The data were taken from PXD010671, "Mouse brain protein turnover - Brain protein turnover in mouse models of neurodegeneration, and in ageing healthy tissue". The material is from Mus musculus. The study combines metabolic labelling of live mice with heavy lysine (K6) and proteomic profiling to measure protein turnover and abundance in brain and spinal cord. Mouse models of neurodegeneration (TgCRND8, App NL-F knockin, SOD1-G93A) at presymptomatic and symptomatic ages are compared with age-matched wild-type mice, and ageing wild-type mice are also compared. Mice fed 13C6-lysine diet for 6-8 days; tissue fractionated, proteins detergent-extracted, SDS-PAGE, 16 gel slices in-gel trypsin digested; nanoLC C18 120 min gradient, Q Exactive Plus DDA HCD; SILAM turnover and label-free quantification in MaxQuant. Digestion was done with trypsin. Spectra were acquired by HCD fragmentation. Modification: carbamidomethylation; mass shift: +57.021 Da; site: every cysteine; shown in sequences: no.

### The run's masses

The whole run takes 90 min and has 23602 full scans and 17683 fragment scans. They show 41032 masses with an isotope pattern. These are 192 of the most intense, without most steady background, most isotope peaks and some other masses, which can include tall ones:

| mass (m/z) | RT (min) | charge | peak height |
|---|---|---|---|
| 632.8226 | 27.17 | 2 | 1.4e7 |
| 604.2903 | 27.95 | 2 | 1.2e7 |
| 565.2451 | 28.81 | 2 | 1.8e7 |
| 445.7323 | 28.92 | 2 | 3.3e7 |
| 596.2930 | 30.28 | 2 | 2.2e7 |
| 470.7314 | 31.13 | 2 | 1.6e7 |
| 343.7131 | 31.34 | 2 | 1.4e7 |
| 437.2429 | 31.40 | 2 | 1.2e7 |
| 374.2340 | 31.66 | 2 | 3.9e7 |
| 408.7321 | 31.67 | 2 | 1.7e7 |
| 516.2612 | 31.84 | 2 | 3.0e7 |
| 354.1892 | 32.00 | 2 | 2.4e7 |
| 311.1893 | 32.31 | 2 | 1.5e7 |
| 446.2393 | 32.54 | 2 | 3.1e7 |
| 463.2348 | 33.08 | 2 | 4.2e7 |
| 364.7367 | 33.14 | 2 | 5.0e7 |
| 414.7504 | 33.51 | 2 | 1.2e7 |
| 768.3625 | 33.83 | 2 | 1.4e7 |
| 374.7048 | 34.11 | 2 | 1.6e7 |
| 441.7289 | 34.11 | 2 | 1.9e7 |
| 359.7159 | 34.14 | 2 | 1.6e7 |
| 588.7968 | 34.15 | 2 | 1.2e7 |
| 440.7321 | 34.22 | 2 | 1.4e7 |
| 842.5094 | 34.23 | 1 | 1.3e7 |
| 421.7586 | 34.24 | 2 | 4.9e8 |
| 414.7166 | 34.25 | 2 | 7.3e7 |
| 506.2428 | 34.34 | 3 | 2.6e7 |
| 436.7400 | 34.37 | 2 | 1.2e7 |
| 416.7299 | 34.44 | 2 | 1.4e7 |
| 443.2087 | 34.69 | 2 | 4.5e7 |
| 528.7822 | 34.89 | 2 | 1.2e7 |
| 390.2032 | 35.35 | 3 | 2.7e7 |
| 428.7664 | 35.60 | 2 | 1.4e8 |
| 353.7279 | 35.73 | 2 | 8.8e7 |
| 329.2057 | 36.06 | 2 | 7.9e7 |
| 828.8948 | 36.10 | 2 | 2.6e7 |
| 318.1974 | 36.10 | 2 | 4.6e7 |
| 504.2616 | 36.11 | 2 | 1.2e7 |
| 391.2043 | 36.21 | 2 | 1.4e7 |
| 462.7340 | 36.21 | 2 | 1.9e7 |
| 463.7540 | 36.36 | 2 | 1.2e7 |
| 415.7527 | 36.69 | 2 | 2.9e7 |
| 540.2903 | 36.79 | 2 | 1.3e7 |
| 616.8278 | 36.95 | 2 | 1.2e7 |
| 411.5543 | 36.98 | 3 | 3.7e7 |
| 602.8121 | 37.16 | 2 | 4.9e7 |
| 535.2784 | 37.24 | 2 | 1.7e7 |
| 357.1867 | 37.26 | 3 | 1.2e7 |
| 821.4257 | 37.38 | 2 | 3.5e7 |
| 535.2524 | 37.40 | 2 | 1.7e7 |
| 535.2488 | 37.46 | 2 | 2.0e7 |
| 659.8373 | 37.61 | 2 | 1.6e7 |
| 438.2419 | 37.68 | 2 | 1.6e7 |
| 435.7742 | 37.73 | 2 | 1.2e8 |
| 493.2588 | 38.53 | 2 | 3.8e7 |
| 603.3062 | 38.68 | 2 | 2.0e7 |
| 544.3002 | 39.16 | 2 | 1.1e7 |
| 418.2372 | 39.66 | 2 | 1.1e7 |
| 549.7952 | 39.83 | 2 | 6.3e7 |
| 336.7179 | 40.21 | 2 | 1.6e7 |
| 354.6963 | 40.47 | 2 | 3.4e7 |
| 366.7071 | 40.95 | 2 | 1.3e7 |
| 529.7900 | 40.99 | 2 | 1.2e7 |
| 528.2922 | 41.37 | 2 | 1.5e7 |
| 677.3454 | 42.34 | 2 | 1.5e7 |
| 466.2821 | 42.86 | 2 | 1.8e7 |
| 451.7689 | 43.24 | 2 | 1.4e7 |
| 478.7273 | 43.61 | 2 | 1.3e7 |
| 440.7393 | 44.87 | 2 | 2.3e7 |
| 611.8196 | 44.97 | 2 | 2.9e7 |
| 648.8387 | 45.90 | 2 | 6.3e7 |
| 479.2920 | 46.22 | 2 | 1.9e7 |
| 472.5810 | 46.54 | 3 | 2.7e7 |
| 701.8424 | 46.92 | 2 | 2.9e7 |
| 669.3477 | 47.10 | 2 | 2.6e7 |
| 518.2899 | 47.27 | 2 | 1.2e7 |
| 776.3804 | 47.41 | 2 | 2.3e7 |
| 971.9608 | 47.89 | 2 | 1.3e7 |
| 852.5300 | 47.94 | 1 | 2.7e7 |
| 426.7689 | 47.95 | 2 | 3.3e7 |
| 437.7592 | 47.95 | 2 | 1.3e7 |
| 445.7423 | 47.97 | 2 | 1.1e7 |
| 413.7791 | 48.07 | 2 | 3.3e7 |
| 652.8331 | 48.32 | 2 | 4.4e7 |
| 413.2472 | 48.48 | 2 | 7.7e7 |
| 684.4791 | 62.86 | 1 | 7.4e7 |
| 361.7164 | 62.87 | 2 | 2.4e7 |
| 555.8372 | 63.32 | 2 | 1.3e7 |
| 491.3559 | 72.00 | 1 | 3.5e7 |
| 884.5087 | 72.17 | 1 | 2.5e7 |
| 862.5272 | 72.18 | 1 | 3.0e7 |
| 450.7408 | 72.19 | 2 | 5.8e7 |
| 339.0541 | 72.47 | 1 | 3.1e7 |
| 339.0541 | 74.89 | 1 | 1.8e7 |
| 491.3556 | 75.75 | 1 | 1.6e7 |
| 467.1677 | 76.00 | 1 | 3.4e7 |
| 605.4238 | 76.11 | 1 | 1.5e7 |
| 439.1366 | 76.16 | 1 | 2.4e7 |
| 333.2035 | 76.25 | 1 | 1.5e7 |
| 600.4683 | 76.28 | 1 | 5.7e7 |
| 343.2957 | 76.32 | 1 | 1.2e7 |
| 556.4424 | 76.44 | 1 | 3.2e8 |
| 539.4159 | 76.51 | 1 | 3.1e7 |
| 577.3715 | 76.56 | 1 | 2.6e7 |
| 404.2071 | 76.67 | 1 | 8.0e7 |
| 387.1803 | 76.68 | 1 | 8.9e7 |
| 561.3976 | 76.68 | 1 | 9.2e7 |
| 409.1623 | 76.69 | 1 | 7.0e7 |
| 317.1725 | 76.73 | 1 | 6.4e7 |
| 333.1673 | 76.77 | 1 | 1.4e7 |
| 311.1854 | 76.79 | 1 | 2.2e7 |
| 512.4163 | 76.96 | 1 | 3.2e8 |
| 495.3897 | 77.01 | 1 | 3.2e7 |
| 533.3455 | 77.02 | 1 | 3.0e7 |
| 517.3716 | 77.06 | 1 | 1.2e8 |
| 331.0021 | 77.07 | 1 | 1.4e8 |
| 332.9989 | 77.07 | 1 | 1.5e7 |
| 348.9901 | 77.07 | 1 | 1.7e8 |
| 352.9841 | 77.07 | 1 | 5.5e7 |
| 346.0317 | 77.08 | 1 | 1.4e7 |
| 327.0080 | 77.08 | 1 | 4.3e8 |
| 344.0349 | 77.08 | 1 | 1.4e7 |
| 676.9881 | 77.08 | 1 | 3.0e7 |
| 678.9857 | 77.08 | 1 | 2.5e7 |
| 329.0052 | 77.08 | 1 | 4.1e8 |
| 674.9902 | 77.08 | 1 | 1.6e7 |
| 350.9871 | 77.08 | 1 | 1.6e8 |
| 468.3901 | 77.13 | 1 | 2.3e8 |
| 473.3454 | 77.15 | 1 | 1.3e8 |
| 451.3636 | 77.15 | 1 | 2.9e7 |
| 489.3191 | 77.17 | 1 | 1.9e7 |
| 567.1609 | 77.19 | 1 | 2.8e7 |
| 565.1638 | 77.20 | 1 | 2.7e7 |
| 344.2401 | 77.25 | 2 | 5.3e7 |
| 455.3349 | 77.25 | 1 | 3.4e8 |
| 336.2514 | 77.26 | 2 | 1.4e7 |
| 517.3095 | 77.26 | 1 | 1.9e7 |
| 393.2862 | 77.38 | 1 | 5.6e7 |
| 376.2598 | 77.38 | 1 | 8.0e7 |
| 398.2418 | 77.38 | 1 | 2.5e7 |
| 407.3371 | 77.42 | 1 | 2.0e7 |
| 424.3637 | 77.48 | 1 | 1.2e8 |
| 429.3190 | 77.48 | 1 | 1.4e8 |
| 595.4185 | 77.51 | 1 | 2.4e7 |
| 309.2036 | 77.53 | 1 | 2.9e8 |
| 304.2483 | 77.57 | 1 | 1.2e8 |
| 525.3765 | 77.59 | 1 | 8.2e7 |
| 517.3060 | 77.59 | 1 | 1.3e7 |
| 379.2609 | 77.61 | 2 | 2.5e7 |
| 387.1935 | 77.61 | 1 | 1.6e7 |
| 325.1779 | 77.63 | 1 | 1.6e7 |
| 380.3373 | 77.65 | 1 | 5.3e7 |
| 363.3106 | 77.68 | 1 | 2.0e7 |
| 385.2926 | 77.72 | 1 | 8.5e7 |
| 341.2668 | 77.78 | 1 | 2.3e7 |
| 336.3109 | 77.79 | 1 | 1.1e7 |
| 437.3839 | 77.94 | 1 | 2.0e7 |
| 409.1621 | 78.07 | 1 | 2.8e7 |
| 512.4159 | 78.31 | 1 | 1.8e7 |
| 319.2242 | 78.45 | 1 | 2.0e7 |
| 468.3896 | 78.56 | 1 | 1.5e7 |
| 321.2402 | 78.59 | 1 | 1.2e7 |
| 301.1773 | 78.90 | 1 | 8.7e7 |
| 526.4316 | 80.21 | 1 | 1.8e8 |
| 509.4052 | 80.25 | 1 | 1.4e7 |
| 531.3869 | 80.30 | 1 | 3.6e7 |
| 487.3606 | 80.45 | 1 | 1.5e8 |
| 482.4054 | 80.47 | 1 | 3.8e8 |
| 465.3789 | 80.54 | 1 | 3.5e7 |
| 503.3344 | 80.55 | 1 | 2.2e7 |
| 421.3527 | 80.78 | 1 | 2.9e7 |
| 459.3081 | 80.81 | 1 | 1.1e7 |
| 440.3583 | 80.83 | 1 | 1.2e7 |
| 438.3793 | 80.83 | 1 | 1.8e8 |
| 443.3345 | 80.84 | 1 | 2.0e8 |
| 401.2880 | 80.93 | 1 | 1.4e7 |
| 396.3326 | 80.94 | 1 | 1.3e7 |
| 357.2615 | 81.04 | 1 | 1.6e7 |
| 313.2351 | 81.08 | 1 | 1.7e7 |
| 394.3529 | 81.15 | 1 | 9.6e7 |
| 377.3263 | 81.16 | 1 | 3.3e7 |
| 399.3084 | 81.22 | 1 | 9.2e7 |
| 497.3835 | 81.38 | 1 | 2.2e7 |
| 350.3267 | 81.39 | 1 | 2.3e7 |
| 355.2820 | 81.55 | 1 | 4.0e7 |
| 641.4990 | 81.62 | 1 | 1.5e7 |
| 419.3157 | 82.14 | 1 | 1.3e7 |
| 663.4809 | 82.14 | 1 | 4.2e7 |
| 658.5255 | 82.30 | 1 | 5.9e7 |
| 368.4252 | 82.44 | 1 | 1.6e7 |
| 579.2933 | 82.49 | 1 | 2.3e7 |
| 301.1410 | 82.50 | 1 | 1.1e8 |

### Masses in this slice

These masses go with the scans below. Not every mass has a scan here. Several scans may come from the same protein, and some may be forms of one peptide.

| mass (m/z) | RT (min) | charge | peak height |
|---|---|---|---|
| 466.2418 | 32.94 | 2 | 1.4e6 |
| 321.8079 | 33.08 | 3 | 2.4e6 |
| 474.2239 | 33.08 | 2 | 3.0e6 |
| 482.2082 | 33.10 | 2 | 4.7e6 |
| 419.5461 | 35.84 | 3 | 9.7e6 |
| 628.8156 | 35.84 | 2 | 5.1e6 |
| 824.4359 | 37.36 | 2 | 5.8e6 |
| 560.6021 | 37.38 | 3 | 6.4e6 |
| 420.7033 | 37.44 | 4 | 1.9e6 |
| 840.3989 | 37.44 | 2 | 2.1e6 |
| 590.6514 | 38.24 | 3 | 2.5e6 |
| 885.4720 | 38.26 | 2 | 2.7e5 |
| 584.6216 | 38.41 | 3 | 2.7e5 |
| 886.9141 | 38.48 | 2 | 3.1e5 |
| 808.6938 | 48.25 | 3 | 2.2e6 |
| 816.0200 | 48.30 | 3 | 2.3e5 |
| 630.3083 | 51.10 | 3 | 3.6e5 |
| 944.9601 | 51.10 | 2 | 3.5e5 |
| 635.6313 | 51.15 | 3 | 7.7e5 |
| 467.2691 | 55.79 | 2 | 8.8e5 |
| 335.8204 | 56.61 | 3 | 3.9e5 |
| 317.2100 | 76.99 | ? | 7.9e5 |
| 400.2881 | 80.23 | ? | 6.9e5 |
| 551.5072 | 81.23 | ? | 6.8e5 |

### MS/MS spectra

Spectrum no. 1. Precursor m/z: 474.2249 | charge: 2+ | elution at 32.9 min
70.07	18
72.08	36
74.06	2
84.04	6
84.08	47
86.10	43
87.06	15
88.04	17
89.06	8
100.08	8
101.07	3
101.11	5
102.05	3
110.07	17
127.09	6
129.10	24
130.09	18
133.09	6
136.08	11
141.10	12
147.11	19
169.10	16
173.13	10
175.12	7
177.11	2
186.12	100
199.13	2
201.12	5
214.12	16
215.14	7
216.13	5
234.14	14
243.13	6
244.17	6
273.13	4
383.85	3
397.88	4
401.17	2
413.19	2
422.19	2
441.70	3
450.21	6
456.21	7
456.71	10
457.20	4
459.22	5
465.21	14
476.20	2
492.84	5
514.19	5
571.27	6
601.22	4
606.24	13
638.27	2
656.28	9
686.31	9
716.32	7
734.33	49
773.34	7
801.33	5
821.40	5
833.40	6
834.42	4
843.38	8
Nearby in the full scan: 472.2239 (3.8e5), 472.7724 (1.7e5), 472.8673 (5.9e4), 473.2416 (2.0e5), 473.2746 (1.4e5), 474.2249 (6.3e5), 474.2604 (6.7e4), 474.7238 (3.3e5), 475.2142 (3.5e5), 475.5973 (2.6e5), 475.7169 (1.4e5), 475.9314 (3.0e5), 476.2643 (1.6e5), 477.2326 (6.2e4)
Top candidate: NVYDSISK with a sodium ion in place of a proton (+21.982 Da); the site is not settled
Posterior probability: 0.90
Annotation: {"72.08": "imm V", "84.08": "imm K-NH3", "86.10": "imm L/I", "87.06": "a1", "101.11": "imm K", "129.10": "y1-H2O", "130.09": "y1-NH3", "136.08": "imm Y", "147.11": "y1", "173.13": "int(SI-CO)", "186.12": "a2", "201.12": "int(SI)", "214.12": "b2", "216.13": "y2-H2O", "234.14": "y2", "465.21": "prec-H2O^2", "514.19": "b4", "571.27": "y5", "601.22": "b5", "716.32": "y6-H2O", "734.33": "y6", "773.34": "a7", "801.33": "b7", "833.40": "y7"}

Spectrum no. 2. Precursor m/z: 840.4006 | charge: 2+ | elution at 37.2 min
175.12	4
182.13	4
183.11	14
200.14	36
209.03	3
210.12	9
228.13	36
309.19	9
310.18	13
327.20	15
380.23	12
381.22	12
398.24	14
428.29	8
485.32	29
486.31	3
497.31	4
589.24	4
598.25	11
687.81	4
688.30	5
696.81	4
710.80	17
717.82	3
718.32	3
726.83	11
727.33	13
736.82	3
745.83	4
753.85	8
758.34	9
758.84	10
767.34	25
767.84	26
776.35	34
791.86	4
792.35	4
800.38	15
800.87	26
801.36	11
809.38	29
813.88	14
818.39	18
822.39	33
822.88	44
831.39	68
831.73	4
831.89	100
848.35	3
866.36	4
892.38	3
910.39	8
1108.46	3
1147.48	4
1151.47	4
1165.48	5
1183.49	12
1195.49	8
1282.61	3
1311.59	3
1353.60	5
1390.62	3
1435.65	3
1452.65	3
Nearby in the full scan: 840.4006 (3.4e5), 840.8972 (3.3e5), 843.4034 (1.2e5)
Top candidate: QVVAVTGDGTNDGPALK with a calcium ion in place of two protons (+37.947 Da) (unlocalised)
Posterior probability: 0.40
Could also be: something unlisted 0.60
Annotation: {"200.14": "a2", "210.12": "b2-H2O", "228.13": "b2", "309.19": "b3-H2O", "310.18": "b3-NH3", "327.20": "b3", "380.23": "b4-H2O", "381.22": "b4-NH3", "398.24": "b4", "428.29": "y4", "497.31": "b5", "717.82": "y15-H2O^2", "718.32": "y15-NH3^2", "726.83": "y15^2", "727.33": "y15^2 13C", "831.39": "prec-H2O^2", "831.89": "prec-NH3^2", "892.38": "y9-H2O", "910.39": "y9", "1165.48": "y12-H2O", "1183.49": "y12", "1195.49": "b12", "1353.60": "y14", "1452.65": "y15"}

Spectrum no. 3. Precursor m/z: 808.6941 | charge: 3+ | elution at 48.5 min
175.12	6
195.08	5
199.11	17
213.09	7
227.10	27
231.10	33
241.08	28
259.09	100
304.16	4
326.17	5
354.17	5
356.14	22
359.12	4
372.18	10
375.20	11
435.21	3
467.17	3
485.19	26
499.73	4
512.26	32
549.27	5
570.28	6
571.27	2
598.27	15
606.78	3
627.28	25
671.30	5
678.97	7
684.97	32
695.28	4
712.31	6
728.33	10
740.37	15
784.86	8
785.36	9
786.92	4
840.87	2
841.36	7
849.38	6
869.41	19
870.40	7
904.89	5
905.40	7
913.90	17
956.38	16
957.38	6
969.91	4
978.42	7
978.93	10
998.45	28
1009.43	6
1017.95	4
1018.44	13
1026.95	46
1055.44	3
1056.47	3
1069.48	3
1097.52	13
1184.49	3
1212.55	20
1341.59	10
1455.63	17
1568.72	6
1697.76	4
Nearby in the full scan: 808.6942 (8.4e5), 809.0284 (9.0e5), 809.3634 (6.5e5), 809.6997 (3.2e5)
Top candidate: EEIPEEELNEDVEEIDHAER
Posterior probability: 0.99
Annotation: {"175.12": "y1", "199.11": "int(PE-CO)", "227.10": "int(PE)", "231.10": "a2", "241.08": "b2-H2O", "259.09": "b2", "304.16": "y2", "354.17": "b3-H2O", "356.14": "int(PEE)", "359.12": "int(NED)", "372.18": "b3", "375.20": "y3", "435.21": "y7^2", "485.19": "int(PEEE)", "499.73": "y8^2", "512.26": "y4", "549.27": "y9^2", "570.28": "a5", "598.27": "b5", "606.78": "y10^2", "627.28": "y5", "671.30": "y11^2", "684.97": "y17^3", "728.33": "y12^2", "740.37": "y6", "784.86": "y13^2", "785.36": "y13^2 13C", "840.87": "y14-NH3^2", "849.38": "y14^2", "869.41": "y7", "904.89": "y15-H2O^2", "905.40": "y15-NH3^2", "913.90": "y15^2", "969.91": "y16-NH3^2", "978.42": "y16^2", "978.93": "y16^2 13C", "998.45": "y8", "1017.95": "y17-H2O^2", "1018.44": "y17-NH3^2", "1026.95": "y17^2", "1097.52": "y9", "1341.59": "y11", "1455.63": "y12", "1568.72": "y13", "1697.76": "y14"}

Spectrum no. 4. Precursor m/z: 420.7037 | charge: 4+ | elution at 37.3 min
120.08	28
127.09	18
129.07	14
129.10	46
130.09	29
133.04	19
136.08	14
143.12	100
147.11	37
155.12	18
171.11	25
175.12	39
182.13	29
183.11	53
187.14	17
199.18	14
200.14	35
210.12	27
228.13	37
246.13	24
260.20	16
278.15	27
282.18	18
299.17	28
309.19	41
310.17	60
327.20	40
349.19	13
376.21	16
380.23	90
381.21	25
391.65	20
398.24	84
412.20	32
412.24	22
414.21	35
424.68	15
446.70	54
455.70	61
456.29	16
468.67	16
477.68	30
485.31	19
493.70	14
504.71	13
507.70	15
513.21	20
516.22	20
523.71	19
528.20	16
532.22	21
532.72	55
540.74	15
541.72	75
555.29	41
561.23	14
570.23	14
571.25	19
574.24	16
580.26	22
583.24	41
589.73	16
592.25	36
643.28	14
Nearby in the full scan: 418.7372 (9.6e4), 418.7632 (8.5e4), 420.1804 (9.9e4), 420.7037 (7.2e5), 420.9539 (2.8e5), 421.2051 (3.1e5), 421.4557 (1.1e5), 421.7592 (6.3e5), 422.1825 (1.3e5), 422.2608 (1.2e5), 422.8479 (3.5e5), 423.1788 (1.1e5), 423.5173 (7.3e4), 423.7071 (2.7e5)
Top candidate: QVVAVTGDGTNDGPALK plus a calcium ion in place of two protons (+37.947 Da), site not determined
Posterior probability: 0.90
Annotation: {"129.10": "y1-H2O", "130.09": "y1-NH3", "143.12": "int(VA-CO)", "147.11": "y1", "171.11": "int(VA)", "200.14": "a2", "210.12": "b2-H2O", "228.13": "b2", "260.20": "y2", "282.18": "int(PAL)", "309.19": "b3-H2O", "310.17": "b3-NH3", "327.20": "b3", "380.23": "b4-H2O", "381.21": "b4-NH3", "398.24": "b4", "446.70": "y9-H2O^2", "455.70": "y9^2", "485.31": "y5", "504.71": "y10-NH3^2", "513.21": "y10^2", "532.72": "y11-H2O^2", "541.72": "y11^2", "583.24": "y12-H2O^2", "592.25": "y12^2"}

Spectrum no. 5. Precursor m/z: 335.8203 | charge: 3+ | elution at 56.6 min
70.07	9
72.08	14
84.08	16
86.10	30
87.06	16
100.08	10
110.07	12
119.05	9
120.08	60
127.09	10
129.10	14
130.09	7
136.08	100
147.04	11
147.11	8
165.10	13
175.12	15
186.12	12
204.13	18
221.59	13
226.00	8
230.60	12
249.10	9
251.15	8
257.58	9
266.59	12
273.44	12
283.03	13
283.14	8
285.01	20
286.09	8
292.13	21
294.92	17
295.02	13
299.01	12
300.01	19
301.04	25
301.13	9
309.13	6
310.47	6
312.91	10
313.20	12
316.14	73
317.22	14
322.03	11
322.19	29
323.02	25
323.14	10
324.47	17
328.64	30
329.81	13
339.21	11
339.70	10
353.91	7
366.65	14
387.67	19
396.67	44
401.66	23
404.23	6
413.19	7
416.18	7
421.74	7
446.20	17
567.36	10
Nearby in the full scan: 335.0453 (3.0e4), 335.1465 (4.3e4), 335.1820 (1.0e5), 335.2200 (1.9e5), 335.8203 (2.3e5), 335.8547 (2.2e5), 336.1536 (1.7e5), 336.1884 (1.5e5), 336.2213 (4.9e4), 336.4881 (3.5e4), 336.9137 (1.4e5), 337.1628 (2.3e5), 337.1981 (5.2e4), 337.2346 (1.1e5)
Top candidate: NVFDGIFR + a calcium ion in place of two protons (+37.947 Da) (site open)
Posterior probability: 0.90
Annotation: {"72.08": "imm V", "86.10": "imm L/I", "87.06": "a1", "120.08": "imm F", "175.12": "y1", "186.12": "a2", "322.19": "y2", "323.14": "y5^2", "329.81": "prec-H2O^3", "387.67": "y6-H2O^2", "396.67": "y6^2", "446.20": "y7^2"}

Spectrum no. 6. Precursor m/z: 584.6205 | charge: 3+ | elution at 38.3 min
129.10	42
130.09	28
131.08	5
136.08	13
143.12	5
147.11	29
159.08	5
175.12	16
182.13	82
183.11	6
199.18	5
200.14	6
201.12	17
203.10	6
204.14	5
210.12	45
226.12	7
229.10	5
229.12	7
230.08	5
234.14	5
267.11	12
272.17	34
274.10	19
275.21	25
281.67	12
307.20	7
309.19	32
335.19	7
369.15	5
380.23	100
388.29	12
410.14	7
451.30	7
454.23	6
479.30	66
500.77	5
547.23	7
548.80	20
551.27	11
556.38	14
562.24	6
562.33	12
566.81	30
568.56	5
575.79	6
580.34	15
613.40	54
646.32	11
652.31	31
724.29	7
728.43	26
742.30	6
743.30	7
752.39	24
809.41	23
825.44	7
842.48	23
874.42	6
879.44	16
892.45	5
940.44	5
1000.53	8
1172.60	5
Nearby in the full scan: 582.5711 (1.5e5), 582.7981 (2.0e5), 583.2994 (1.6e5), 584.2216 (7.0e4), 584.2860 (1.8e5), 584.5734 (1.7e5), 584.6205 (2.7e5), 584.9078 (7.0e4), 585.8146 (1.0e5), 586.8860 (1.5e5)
Top candidate: NNSAIDSGINLTTDTSK as its M+1 isotope
Posterior probability: 0.85
Could also be: something unlisted 0.15
Annotation: {"129.10": "y1-H2O", "130.09": "y1-NH3", "147.11": "y1", "229.10": "b2", "234.14": "y2", "335.19": "y3", "369.15": "b4-H2O", "551.27": "y5", "652.31": "y6", "742.30": "b8-NH3", "879.44": "y8"}

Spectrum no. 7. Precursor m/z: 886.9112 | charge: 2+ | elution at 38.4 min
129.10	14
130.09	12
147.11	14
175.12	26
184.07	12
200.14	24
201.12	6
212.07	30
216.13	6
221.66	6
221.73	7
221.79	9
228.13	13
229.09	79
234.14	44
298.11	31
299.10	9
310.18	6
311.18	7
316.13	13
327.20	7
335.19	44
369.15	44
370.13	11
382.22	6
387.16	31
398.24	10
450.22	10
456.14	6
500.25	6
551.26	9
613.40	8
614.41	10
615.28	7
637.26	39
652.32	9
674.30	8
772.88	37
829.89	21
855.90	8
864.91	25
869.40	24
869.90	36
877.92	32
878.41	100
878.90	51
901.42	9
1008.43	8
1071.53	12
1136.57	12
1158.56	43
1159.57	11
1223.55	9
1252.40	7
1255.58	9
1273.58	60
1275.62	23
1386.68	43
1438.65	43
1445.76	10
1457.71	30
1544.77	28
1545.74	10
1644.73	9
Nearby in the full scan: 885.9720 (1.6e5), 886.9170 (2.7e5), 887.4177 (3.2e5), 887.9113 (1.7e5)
Top candidate: unknown

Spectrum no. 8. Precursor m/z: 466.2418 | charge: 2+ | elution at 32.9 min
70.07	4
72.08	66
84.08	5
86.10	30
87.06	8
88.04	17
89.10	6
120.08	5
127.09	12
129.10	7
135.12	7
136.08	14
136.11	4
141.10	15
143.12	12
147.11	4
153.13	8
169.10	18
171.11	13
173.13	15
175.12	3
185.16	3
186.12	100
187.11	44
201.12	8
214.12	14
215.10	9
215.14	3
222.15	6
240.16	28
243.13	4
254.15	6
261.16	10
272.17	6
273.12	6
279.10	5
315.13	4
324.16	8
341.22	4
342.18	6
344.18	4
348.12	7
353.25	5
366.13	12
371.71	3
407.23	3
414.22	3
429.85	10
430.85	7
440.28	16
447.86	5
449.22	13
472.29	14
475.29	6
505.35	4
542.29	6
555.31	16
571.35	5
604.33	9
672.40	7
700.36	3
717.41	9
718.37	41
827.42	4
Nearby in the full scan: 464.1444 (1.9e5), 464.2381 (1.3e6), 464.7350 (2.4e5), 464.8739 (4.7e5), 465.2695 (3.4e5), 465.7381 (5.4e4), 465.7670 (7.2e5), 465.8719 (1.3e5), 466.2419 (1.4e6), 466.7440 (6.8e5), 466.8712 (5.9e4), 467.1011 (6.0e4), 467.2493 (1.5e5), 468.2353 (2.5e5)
Compared with scan 1, this peptide measures about 15.97 Da lighter. The peaks in common include that scan's b2. Shifted by that mass: scan 1's y5 to 555.31, y6 to 718.37.
Top candidate: NVYDSISK(+6)
Posterior probability: 0.99
Annotation: {"72.08": "imm V", "86.10": "imm L/I", "87.06": "a1", "88.04": "imm D", "135.12": "y1-H2O", "136.08": "imm Y", "136.11": "y1-NH3", "153.13": "y1", "173.13": "int(SI-CO)", "186.12": "a2", "201.12": "int(SI)", "214.12": "b2", "222.15": "y2-H2O", "240.16": "y2", "279.10": "int(YD)", "348.12": "int(YDS-H2O)", "353.25": "y3", "366.13": "int(YDS)", "440.28": "y4", "555.31": "y5", "700.36": "y6-H2O", "718.37": "y6"}

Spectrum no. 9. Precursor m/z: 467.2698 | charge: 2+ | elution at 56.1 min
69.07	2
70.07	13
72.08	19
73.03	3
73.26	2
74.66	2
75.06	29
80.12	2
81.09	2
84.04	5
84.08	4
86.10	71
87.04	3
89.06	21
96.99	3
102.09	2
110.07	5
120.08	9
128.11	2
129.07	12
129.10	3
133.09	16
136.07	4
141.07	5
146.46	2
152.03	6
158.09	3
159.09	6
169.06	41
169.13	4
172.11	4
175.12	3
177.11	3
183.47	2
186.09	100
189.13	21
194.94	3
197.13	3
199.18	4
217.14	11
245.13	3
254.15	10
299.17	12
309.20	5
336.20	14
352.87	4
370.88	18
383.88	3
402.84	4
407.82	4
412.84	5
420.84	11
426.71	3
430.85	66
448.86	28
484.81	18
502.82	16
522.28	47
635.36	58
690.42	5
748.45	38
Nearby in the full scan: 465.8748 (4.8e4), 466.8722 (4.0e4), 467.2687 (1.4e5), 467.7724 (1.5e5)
Top candidate: GQILWFR(me)
Posterior probability: 0.90
Annotation: {"84.04": "imm Q-NH3", "86.10": "imm L/I", "120.08": "imm F", "158.09": "a2", "159.09": "imm W", "169.06": "b2-NH3", "172.11": "y1-NH3", "186.09": "b2", "189.13": "y1", "299.17": "b3", "336.20": "y2", "522.28": "y3", "635.36": "y4", "748.45": "y5"}

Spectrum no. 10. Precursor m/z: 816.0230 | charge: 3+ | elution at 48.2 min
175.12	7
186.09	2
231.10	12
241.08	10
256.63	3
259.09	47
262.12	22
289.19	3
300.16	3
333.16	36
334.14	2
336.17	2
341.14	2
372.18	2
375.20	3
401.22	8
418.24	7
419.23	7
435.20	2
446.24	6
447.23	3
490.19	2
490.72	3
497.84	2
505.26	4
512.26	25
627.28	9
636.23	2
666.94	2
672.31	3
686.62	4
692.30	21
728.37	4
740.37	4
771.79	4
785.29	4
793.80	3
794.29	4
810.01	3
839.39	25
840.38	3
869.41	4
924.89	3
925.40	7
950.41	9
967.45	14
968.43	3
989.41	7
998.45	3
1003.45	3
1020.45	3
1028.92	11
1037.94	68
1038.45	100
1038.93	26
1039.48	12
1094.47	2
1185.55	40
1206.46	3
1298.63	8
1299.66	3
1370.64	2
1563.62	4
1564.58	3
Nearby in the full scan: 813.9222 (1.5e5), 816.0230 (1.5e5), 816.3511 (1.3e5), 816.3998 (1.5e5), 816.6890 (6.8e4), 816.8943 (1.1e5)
Relative to scan 3, the neutral mass is about 21.99 Da heavier. The peaks in common include scan 3's y1, y3, y4, y5, y6, y7, y7^2 and y8. Shifted by that mass, divided by the ion's charge: scan 3's y15^2 to 924.89, y16^2 to 989.41, y17^2 to 1037.94, y17^3 to 692.30.
Top candidate: EEIPEEELNEDVEEIDHAER plus a sodium ion in place of a proton (+21.982 Da), site not determined
Posterior probability: 0.90
Annotation: {"175.12": "y1", "231.10": "a2", "241.08": "b2-H2O", "256.63": "y4^2", "259.09": "b2", "372.18": "b3", "375.20": "y3", "435.20": "y7^2", "490.72": "y8-H2O^2", "512.26": "y4", "627.28": "y5", "692.30": "y17^3", "740.37": "y6", "810.01": "prec-H2O^3", "840.38": "y14-H2O^2", "869.41": "y7", "924.89": "y15^2", "925.40": "y15^2 13C", "989.41": "y16^2", "998.45": "y8", "1028.92": "y17-H2O^2", "1037.94": "y17^2", "1038.45": "y17^2 13C", "1094.47": "y18^2"}

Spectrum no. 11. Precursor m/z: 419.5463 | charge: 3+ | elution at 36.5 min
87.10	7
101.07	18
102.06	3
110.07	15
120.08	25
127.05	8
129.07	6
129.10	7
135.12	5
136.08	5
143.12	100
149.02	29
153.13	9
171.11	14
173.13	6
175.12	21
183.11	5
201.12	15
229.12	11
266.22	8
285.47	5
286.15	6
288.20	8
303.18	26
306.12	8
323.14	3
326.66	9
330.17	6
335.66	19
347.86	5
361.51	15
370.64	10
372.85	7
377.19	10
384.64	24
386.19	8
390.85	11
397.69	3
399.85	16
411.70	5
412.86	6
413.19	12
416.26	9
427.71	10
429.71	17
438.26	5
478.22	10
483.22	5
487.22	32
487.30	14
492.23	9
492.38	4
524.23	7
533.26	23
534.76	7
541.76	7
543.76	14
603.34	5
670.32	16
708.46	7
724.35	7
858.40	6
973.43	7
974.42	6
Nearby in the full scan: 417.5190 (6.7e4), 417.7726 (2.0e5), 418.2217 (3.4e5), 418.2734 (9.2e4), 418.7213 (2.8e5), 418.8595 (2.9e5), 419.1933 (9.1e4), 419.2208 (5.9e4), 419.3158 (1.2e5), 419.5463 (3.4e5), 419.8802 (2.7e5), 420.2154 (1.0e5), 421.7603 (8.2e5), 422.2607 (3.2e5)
Top candidate: GIIDSTHTEQR
Posterior probability: 0.99
Annotation: {"101.07": "imm Q", "102.06": "imm E", "110.07": "imm H", "143.12": "a2", "171.11": "b2", "175.12": "y1", "201.12": "int(ID-CO)", "229.12": "int(ID)", "286.15": "y2-NH3", "303.18": "y2", "326.66": "y5-H2O^2", "335.66": "y5^2", "377.19": "y6-H2O^2", "386.19": "y6^2", "429.71": "y7^2", "478.22": "y8-H2O^2", "487.22": "y8^2", "533.26": "y4", "534.76": "y9-H2O^2", "541.76": "b10^2", "543.76": "y9^2", "670.32": "y5", "724.35": "b7", "858.40": "y7", "973.43": "y8"}

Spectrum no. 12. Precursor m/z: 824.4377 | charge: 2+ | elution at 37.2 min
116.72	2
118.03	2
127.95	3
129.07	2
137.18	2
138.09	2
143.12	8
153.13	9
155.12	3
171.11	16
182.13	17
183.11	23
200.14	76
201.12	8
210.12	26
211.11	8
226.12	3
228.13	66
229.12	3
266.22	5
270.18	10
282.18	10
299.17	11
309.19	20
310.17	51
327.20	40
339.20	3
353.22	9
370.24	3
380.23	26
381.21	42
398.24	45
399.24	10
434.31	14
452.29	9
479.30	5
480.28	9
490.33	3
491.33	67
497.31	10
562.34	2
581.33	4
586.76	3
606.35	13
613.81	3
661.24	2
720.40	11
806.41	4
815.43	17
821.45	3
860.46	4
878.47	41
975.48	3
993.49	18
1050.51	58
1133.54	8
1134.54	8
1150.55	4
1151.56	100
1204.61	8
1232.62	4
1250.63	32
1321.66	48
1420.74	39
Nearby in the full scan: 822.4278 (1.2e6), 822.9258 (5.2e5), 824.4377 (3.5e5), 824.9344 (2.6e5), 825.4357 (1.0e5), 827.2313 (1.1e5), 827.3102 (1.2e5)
Relative to scan 4, the neutral mass is about 31.92 Da lighter. Shared peaks include scan 4's b2, b3 and b4.
Top candidate: QVVAVTGDGTNDGPALK(+6)
Posterior probability: 0.99
Annotation: {"143.12": "int(VA-CO)", "153.13": "y1", "171.11": "int(VA)", "183.11": "int(VT-H2O)", "200.14": "a2", "201.12": "int(VT)", "210.12": "b2-H2O", "211.11": "b2-NH3", "226.12": "int(GPA)", "228.13": "b2", "266.22": "y2", "270.18": "int(VVA)", "282.18": "int(PAL)", "309.19": "b3-H2O", "310.17": "b3-NH3", "327.20": "b3", "339.20": "int(GPAL)", "370.24": "a4", "380.23": "b4-H2O", "381.21": "b4-NH3", "398.24": "b4", "434.31": "y4", "479.30": "b5-H2O", "480.28": "b5-NH3", "491.33": "y5", "497.31": "b5", "581.33": "b6-NH3", "606.35": "y6", "720.40": "y7", "815.43": "prec-H2O^2", "821.45": "y8", "860.46": "y9-H2O", "878.47": "y9", "975.48": "y10-H2O", "993.49": "y10", "1050.51": "y11", "1133.54": "y12-H2O", "1134.54": "y12-NH3", "1151.56": "y12", "1232.62": "y13-H2O", "1250.63": "y13", "1321.66": "y14", "1420.74": "y15"}

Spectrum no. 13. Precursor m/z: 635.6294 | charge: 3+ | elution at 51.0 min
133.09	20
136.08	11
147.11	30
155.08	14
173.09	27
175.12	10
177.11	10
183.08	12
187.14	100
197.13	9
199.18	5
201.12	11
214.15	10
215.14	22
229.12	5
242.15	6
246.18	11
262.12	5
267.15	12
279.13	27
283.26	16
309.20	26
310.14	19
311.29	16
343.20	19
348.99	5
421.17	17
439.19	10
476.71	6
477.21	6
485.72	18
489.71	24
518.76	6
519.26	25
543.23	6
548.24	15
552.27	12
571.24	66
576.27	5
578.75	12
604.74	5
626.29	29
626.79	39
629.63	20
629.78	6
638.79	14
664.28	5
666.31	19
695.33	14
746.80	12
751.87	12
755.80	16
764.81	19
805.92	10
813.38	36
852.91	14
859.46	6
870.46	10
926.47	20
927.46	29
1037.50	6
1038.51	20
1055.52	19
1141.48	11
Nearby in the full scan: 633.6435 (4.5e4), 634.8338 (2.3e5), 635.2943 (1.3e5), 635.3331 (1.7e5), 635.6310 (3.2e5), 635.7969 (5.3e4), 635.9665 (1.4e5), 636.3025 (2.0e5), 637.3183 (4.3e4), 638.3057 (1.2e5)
Top candidate: EASDIILTDDNFSSIVK with a calcium ion in place of two protons (+37.947 Da) (unlocalised)
Posterior probability: 0.40
Could also be: something unlisted 0.60
Annotation: {"147.11": "y1", "173.09": "a2", "183.08": "b2-H2O", "215.14": "y4-NH3^2", "246.18": "y2", "629.63": "prec-H2O^3", "629.78": "y11-H2O^2", "638.79": "y11^2", "695.33": "y12^2", "751.87": "y13^2", "852.91": "y15^2"}

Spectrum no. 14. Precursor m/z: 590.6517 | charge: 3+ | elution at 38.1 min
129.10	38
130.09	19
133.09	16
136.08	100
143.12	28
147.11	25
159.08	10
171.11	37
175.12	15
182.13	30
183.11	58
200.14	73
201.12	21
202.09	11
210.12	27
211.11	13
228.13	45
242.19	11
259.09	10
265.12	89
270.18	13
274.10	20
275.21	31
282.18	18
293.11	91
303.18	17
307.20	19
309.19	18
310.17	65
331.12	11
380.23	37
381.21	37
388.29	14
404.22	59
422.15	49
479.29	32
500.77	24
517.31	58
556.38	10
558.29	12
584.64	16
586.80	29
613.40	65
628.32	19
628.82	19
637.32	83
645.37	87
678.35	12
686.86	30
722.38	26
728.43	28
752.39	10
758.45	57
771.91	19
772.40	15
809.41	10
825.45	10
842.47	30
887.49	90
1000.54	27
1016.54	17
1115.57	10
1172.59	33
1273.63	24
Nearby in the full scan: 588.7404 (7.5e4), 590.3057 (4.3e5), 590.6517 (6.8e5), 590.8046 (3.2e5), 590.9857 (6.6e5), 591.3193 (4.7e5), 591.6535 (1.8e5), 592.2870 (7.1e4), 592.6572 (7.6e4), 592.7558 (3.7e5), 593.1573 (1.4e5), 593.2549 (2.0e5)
Compared with scan 4, this peptide measures about 90.15 Da heavier. Recurring here: scan 4's b2 and y1. Shifted by that mass, divided by the ion's charge: scan 4's y9^2 to 500.77 (y10^2 here), y10^2 to 558.29 (y11^2 here), y11^2 to 586.80 (y12^2 here), y12^2 to 637.32 (y13^2 here).
Top candidate: QVVAVTGDGTNDGPALKK
Posterior probability: 0.99
Annotation: {"129.10": "y1-H2O", "130.09": "y1-NH3", "143.12": "int(VA-CO)", "147.11": "y1", "159.08": "int(TG)", "171.11": "int(VA)", "183.11": "int(VT-H2O)", "200.14": "a2", "201.12": "int(VT)", "210.12": "b2-H2O", "211.11": "b2-NH3", "228.13": "b2", "242.19": "int(LK)", "270.18": "y5-NH3^2", "274.10": "int(TGD)", "275.21": "y2", "282.18": "int(PAL)", "307.20": "y6^2", "309.19": "b3-H2O", "310.17": "b3-NH3", "331.12": "int(TND)", "380.23": "b4-H2O", "381.21": "b4-NH3", "388.29": "y3", "479.29": "b5-H2O", "500.77": "y10^2", "556.38": "y5", "558.29": "y11^2", "584.64": "prec-H2O^3", "586.80": "y12^2", "613.40": "y6", "628.32": "y13-H2O^2", "628.82": "y13-NH3^2", "637.32": "y13^2", "678.35": "y14-NH3^2", "686.86": "y14^2", "722.38": "y15^2", "728.43": "y7", "752.39": "b8-H2O", "771.91": "y16^2", "809.41": "b9-H2O", "825.45": "y8-NH3", "842.47": "y8", "1000.54": "y10", "1115.57": "y11", "1172.59": "y12", "1273.63": "y13"}
Probable co-eluting peptide: YEELQITAGR, charge 2, m/z 590.30; its peaks: y1 175.12, b2 293.11, y3 303.18, y4 404.22, b3 422.15, y5 517.31, y6 645.37, y7 758.45, y8 887.49, y9 1016.54

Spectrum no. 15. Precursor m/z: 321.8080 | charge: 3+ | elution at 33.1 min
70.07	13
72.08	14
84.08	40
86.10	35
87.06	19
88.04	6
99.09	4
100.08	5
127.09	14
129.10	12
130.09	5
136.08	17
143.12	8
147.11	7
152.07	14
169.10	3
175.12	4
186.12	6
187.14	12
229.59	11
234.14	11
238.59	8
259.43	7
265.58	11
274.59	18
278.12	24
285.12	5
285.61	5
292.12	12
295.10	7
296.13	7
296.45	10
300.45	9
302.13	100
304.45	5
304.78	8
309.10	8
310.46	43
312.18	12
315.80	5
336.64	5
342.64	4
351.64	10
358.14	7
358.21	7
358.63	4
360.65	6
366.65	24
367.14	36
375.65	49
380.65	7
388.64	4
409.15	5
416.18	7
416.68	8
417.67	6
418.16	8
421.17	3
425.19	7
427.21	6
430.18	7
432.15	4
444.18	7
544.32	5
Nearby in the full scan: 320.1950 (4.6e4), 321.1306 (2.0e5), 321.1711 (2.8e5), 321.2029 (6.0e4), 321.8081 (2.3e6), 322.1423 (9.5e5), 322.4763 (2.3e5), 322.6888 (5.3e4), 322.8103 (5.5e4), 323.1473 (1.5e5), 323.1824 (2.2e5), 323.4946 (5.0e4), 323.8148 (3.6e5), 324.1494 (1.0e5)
Top candidate: NVYDSISK with a calcium ion in place of two protons (+37.947 Da) (unlocalised)
Posterior probability: 0.90
Annotation: {"72.08": "imm V", "84.08": "imm K-NH3", "86.10": "imm L/I", "87.06": "a1", "129.10": "y1-H2O", "130.09": "y1-NH3", "136.08": "imm Y", "147.11": "y1", "186.12": "a2", "234.14": "y2", "285.12": "y5-H2O^2", "285.61": "y5-NH3^2", "315.80": "prec-H2O^3", "366.65": "y6-H2O^2", "367.14": "y6-NH3^2", "375.65": "y6^2", "416.18": "y7-H2O^2", "416.68": "y7-NH3^2", "425.19": "y7^2"}

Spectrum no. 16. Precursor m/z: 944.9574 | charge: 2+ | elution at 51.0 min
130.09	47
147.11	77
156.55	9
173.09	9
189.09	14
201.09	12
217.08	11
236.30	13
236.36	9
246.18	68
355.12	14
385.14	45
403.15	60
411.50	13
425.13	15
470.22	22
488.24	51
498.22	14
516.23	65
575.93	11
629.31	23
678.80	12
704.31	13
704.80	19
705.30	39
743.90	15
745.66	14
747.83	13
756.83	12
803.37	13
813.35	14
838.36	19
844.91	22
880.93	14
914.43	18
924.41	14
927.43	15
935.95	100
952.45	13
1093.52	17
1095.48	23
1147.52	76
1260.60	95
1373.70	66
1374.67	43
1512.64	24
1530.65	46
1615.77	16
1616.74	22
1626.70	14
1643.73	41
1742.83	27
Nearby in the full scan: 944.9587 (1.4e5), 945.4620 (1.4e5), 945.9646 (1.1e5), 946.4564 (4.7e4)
Top candidate: EASDIILTDDNFSSIVK + a sodium ion in place of a proton (+21.982 Da) (site open)
Posterior probability: 0.90
Annotation: {"130.09": "y1-NH3", "147.11": "y1", "173.09": "a2", "201.09": "b2", "246.18": "y2", "385.14": "b4-H2O", "403.15": "b4", "488.24": "a5", "498.22": "b5-H2O", "516.23": "b5", "629.31": "b6", "844.91": "y15^2", "935.95": "prec-H2O^2", "1095.48": "b10", "1147.52": "y10", "1260.60": "y11", "1373.70": "y12", "1512.64": "b14-H2O", "1530.65": "b14", "1626.70": "b15-NH3", "1643.73": "b15", "1742.83": "b16"}

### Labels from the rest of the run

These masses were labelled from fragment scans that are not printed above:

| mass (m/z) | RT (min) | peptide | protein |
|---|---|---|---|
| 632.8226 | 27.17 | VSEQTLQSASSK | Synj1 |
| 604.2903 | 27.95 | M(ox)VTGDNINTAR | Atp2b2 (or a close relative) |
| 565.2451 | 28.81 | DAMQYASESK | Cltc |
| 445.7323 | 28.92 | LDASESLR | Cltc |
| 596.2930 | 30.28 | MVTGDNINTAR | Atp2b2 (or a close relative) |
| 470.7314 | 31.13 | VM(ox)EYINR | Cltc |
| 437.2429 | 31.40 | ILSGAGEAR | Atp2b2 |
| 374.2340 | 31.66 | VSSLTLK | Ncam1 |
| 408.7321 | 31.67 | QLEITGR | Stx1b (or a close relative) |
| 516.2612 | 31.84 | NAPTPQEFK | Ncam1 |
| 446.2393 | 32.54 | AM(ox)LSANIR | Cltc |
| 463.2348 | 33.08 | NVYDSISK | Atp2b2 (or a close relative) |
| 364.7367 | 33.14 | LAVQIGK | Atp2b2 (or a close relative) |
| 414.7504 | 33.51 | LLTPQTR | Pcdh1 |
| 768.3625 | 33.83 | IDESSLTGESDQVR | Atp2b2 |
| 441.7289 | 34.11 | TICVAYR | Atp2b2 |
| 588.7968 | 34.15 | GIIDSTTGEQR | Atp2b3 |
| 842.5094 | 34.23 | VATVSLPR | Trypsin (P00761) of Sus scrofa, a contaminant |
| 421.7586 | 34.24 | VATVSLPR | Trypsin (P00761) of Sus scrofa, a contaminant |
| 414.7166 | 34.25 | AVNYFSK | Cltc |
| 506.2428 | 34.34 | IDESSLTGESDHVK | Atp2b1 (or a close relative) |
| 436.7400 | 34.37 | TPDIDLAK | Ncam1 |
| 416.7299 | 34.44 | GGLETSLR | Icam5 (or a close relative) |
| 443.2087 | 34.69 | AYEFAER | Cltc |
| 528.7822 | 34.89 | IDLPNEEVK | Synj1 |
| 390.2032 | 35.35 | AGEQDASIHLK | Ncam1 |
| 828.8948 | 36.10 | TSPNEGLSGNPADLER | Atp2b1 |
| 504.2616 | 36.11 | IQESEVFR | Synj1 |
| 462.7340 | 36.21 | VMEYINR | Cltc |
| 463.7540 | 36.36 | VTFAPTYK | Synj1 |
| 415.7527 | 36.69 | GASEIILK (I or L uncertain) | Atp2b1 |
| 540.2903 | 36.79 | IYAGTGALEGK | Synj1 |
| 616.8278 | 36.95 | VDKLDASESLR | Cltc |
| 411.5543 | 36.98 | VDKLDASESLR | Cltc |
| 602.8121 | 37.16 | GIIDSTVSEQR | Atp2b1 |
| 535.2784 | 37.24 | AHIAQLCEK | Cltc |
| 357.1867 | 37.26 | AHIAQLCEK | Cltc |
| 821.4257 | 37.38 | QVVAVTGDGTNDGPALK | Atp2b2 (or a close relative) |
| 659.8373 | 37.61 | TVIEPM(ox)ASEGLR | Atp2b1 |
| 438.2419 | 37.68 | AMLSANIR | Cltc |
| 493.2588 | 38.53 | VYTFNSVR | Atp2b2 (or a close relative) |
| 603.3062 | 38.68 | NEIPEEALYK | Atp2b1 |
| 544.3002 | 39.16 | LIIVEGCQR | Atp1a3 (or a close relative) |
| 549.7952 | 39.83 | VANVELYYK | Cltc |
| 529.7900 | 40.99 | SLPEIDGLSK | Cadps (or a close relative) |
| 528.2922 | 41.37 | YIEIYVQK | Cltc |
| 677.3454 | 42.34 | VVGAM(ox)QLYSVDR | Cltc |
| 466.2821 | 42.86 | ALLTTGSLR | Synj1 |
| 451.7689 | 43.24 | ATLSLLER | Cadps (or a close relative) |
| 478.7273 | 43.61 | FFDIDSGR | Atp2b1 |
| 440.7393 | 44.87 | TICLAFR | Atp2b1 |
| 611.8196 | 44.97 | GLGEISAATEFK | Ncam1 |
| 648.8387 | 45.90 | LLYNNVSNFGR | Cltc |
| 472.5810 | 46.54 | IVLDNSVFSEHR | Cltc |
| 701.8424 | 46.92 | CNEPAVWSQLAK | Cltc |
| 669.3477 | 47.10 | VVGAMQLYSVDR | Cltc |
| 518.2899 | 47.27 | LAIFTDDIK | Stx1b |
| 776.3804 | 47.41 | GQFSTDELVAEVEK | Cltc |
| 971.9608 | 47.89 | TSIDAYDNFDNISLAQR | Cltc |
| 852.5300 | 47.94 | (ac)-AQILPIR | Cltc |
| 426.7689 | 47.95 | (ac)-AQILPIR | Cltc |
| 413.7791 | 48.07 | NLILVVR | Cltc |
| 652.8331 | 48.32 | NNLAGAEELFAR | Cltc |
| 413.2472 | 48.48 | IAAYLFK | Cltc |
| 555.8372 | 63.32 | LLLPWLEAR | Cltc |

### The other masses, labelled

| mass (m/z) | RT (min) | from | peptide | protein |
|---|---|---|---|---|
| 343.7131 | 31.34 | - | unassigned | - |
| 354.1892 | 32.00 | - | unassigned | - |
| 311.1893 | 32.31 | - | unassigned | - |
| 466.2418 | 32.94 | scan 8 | NVYDSISK(+6) | Atp2b2 (or a close relative) |
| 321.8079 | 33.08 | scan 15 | NVYDSISK with a calcium ion in place of two protons (+37.947 Da) (unlocalised) | Atp2b2 (or a close relative) |
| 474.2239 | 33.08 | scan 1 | NVYDSISK with a sodium ion in place of a proton (+21.982 Da) (unlocalised) | Atp2b2 (or a close relative) |
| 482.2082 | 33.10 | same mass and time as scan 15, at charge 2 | NVYDSISK with a calcium ion in place of two protons (+37.947 Da) (unlocalised) | Atp2b2 (or a close relative) |
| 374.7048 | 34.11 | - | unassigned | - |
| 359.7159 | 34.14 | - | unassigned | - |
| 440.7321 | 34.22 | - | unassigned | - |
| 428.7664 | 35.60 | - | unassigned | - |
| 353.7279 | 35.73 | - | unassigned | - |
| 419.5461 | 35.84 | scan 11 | GIIDSTHTEQR | Atp2b2 |
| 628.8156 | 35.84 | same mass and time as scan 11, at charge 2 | GIIDSTHTEQR | Atp2b2 |
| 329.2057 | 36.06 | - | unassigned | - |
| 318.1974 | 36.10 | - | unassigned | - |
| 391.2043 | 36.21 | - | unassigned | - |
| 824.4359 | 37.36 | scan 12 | QVVAVTGDGTNDGPALK(+6) | Atp2b2 (or a close relative) |
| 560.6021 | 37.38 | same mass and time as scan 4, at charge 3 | QVVAVTGDGTNDGPALK with a calcium ion in place of two protons (+37.947 Da); the site is not settled | Atp2b2 (or a close relative) |
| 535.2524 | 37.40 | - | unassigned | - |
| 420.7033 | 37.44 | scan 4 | QVVAVTGDGTNDGPALK plus a calcium ion in place of two protons (+37.947 Da), site not determined | Atp2b2 (or a close relative) |
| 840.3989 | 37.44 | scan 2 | QVVAVTGDGTNDGPALK + a calcium ion in place of two protons (+37.947 Da) (site open) (only a guess) | Atp2b2 (or a close relative), if the peptide is right |
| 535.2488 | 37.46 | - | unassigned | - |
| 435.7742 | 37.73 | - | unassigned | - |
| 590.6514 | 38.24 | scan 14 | QVVAVTGDGTNDGPALKK | Atp2b2 (or a close relative) |
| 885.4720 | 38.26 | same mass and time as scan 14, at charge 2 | QVVAVTGDGTNDGPALKK | Atp2b2 (or a close relative) |
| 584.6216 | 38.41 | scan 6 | NNSAIDSGINLTTDTSK as its M+1 isotope | Atp2b2 |
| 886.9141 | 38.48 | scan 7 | unassigned | - |
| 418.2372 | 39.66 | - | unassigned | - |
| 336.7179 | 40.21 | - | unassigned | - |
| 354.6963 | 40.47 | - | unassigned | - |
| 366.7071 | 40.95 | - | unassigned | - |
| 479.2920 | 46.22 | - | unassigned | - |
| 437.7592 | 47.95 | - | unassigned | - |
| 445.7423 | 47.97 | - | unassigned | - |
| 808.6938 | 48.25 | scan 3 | EEIPEEELNEDVEEIDHAER | Atp2b2 |
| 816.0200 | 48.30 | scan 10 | EEIPEEELNEDVEEIDHAER + a sodium ion in place of a proton (+21.982 Da) (site open) | Atp2b2 |
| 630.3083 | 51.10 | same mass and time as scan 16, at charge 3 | EASDIILTDDNFSSIVK, carrying a sodium ion in place of a proton (+21.982 Da) at an undetermined site | Atp2b2 |
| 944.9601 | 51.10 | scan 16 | EASDIILTDDNFSSIVK plus a sodium ion in place of a proton (+21.982 Da), site not determined | Atp2b2 |
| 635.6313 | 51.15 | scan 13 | EASDIILTDDNFSSIVK + a calcium ion in place of two protons (+37.947 Da) (site open) (only a guess) | Atp2b2, if the peptide is right |
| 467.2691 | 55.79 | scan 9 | GQILWFR(me) | Atp2b2 (or a close relative) |
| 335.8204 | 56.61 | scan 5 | NVFDGIFR and a calcium ion in place of two protons (+37.947 Da), position not fixed by the fragments | Atp2b2 |
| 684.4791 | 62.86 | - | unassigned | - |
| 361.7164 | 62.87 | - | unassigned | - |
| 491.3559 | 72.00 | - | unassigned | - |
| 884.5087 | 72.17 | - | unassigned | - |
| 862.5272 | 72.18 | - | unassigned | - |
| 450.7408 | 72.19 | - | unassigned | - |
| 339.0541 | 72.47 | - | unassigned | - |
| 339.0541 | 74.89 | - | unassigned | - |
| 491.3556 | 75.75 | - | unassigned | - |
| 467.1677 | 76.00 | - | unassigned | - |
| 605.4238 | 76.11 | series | probably a PEG-type polymer or detergent, in a series with steps of C2H4O | - |
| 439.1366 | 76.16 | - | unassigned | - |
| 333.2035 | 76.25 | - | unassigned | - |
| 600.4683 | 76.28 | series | probably a PEG-type polymer or detergent, in a series with steps of C2H4O | - |
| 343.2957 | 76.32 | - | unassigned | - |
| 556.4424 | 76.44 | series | probably a PEG-type polymer or detergent, in a series with steps of C2H4O | - |
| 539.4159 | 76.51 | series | probably a PEG-type polymer or detergent, in a series with steps of C2H4O | - |
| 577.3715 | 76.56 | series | probably a PEG-type polymer or detergent, in a series with steps of C2H4O | - |
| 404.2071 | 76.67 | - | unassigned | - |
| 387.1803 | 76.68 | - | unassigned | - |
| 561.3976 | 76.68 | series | probably a PEG-type polymer or detergent, in a series with steps of C2H4O | - |
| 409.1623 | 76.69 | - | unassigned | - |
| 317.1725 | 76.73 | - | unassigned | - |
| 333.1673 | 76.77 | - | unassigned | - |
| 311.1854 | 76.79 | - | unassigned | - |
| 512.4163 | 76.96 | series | probably a PEG-type polymer or detergent, in a series with steps of C2H4O | - |
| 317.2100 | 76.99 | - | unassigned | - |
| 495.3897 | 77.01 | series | probably a PEG-type polymer or detergent, in a series with steps of C2H4O | - |
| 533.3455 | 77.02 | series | probably a PEG-type polymer or detergent, in a series with steps of C2H4O | - |
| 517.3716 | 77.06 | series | probably a PEG-type polymer or detergent, in a series with steps of C2H4O | - |
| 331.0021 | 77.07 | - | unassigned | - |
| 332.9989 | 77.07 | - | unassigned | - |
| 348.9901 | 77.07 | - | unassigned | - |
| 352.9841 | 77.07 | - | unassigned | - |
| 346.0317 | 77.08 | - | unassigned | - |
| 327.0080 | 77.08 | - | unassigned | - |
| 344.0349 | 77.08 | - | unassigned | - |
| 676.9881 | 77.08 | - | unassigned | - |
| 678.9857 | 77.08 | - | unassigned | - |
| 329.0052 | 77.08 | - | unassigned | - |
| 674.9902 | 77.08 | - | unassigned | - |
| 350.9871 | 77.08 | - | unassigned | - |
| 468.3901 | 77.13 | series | probably a PEG-type polymer or detergent, in a series with steps of C2H4O | - |
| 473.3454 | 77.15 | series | probably a PEG-type polymer or detergent, in a series with steps of C2H4O | - |
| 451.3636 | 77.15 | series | probably a PEG-type polymer or detergent, in a series with steps of C2H4O | - |
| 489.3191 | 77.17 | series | probably a PEG-type polymer or detergent, in a series with steps of C2H4O | - |
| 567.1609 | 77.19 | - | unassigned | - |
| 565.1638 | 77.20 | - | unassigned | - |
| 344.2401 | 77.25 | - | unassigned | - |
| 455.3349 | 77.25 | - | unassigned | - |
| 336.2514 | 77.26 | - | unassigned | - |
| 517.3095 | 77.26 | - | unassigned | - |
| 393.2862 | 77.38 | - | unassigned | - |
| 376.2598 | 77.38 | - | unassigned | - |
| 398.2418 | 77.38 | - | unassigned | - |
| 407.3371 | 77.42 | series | probably a PEG-type polymer or detergent, in a series with steps of C2H4O | - |
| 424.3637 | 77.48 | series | probably a PEG-type polymer or detergent, in a series with steps of C2H4O | - |
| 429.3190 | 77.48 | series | probably a PEG-type polymer or detergent, in a series with steps of C2H4O | - |
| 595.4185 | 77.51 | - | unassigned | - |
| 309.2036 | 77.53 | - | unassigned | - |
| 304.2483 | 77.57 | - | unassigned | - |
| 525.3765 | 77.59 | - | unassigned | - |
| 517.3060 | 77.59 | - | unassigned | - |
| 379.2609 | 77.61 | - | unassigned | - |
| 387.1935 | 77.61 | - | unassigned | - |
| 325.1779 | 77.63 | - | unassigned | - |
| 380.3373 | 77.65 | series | probably a PEG-type polymer or detergent, in a series with steps of C2H4O | - |
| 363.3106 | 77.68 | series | probably a PEG-type polymer or detergent, in a series with steps of C2H4O | - |
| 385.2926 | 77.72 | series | probably a PEG-type polymer or detergent, in a series with steps of C2H4O | - |
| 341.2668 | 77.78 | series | probably a PEG-type polymer or detergent, in a series with steps of C2H4O | - |
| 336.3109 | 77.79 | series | probably a PEG-type polymer or detergent, in a series with steps of C2H4O | - |
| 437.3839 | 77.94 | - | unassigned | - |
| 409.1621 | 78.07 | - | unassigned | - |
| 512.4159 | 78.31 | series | probably a PEG-type polymer or detergent, in a series with steps of C2H4O | - |
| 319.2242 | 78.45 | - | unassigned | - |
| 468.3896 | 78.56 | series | probably a PEG-type polymer or detergent, in a series with steps of C2H4O | - |
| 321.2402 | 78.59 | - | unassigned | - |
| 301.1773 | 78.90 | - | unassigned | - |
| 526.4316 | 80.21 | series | probably a PEG-type polymer or detergent, in a series with steps of C2H4O | - |
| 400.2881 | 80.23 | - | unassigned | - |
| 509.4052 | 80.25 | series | probably a PEG-type polymer or detergent, in a series with steps of C2H4O | - |
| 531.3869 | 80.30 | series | probably a PEG-type polymer or detergent, in a series with steps of C2H4O | - |
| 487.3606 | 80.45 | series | probably a PEG-type polymer or detergent, in a series with steps of C2H4O | - |
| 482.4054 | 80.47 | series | probably a PEG-type polymer or detergent, in a series with steps of C2H4O | - |
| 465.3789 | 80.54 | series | probably a PEG-type polymer or detergent, in a series with steps of C2H4O | - |
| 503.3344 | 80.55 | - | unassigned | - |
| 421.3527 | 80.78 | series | probably a PEG-type polymer or detergent, in a series with steps of C2H4O | - |
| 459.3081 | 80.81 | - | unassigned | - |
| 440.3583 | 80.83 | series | probably a PEG-type polymer or detergent, in a series with steps of C2H4O | - |
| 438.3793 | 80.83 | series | probably a PEG-type polymer or detergent, in a series with steps of C2H4O | - |
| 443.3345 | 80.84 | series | probably a PEG-type polymer or detergent, in a series with steps of C2H4O | - |
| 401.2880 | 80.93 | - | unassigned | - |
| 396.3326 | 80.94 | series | probably a PEG-type polymer or detergent, in a series with steps of C2H4O | - |
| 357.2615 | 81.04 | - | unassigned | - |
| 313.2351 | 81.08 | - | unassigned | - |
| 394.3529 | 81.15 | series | probably a PEG-type polymer or detergent, in a series with steps of C2H4O | - |
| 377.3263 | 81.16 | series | probably a PEG-type polymer or detergent, in a series with steps of C2H4O | - |
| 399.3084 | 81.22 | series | probably a PEG-type polymer or detergent, in a series with steps of C2H4O | - |
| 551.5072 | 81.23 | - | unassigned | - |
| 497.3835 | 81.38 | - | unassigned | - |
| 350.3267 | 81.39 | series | probably a PEG-type polymer or detergent, in a series with steps of C2H4O | - |
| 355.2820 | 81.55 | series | probably a PEG-type polymer or detergent, in a series with steps of C2H4O | - |
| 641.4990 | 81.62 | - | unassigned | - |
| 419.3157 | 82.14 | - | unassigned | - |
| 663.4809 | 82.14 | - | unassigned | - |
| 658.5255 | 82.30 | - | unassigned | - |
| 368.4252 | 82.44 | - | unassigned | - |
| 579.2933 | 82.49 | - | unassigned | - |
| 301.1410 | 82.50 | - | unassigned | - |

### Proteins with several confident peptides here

- Scans 1, 3, 4, 5, 6, 8, 9, 10, 11, 12, 14, 15 and 16: 9 peptides of Plasma membrane calcium-transporting ATPase 2 (Atp2b2, Q9R0K7). These scans cover residues 757-785, 802-818, 825-832, 976-983, 1057-1076, 1081-1087 and 1164-1180 of its 1198 residues. 4 of the peptides could also come from a close relative. Scans 2 and 13 may belong here too.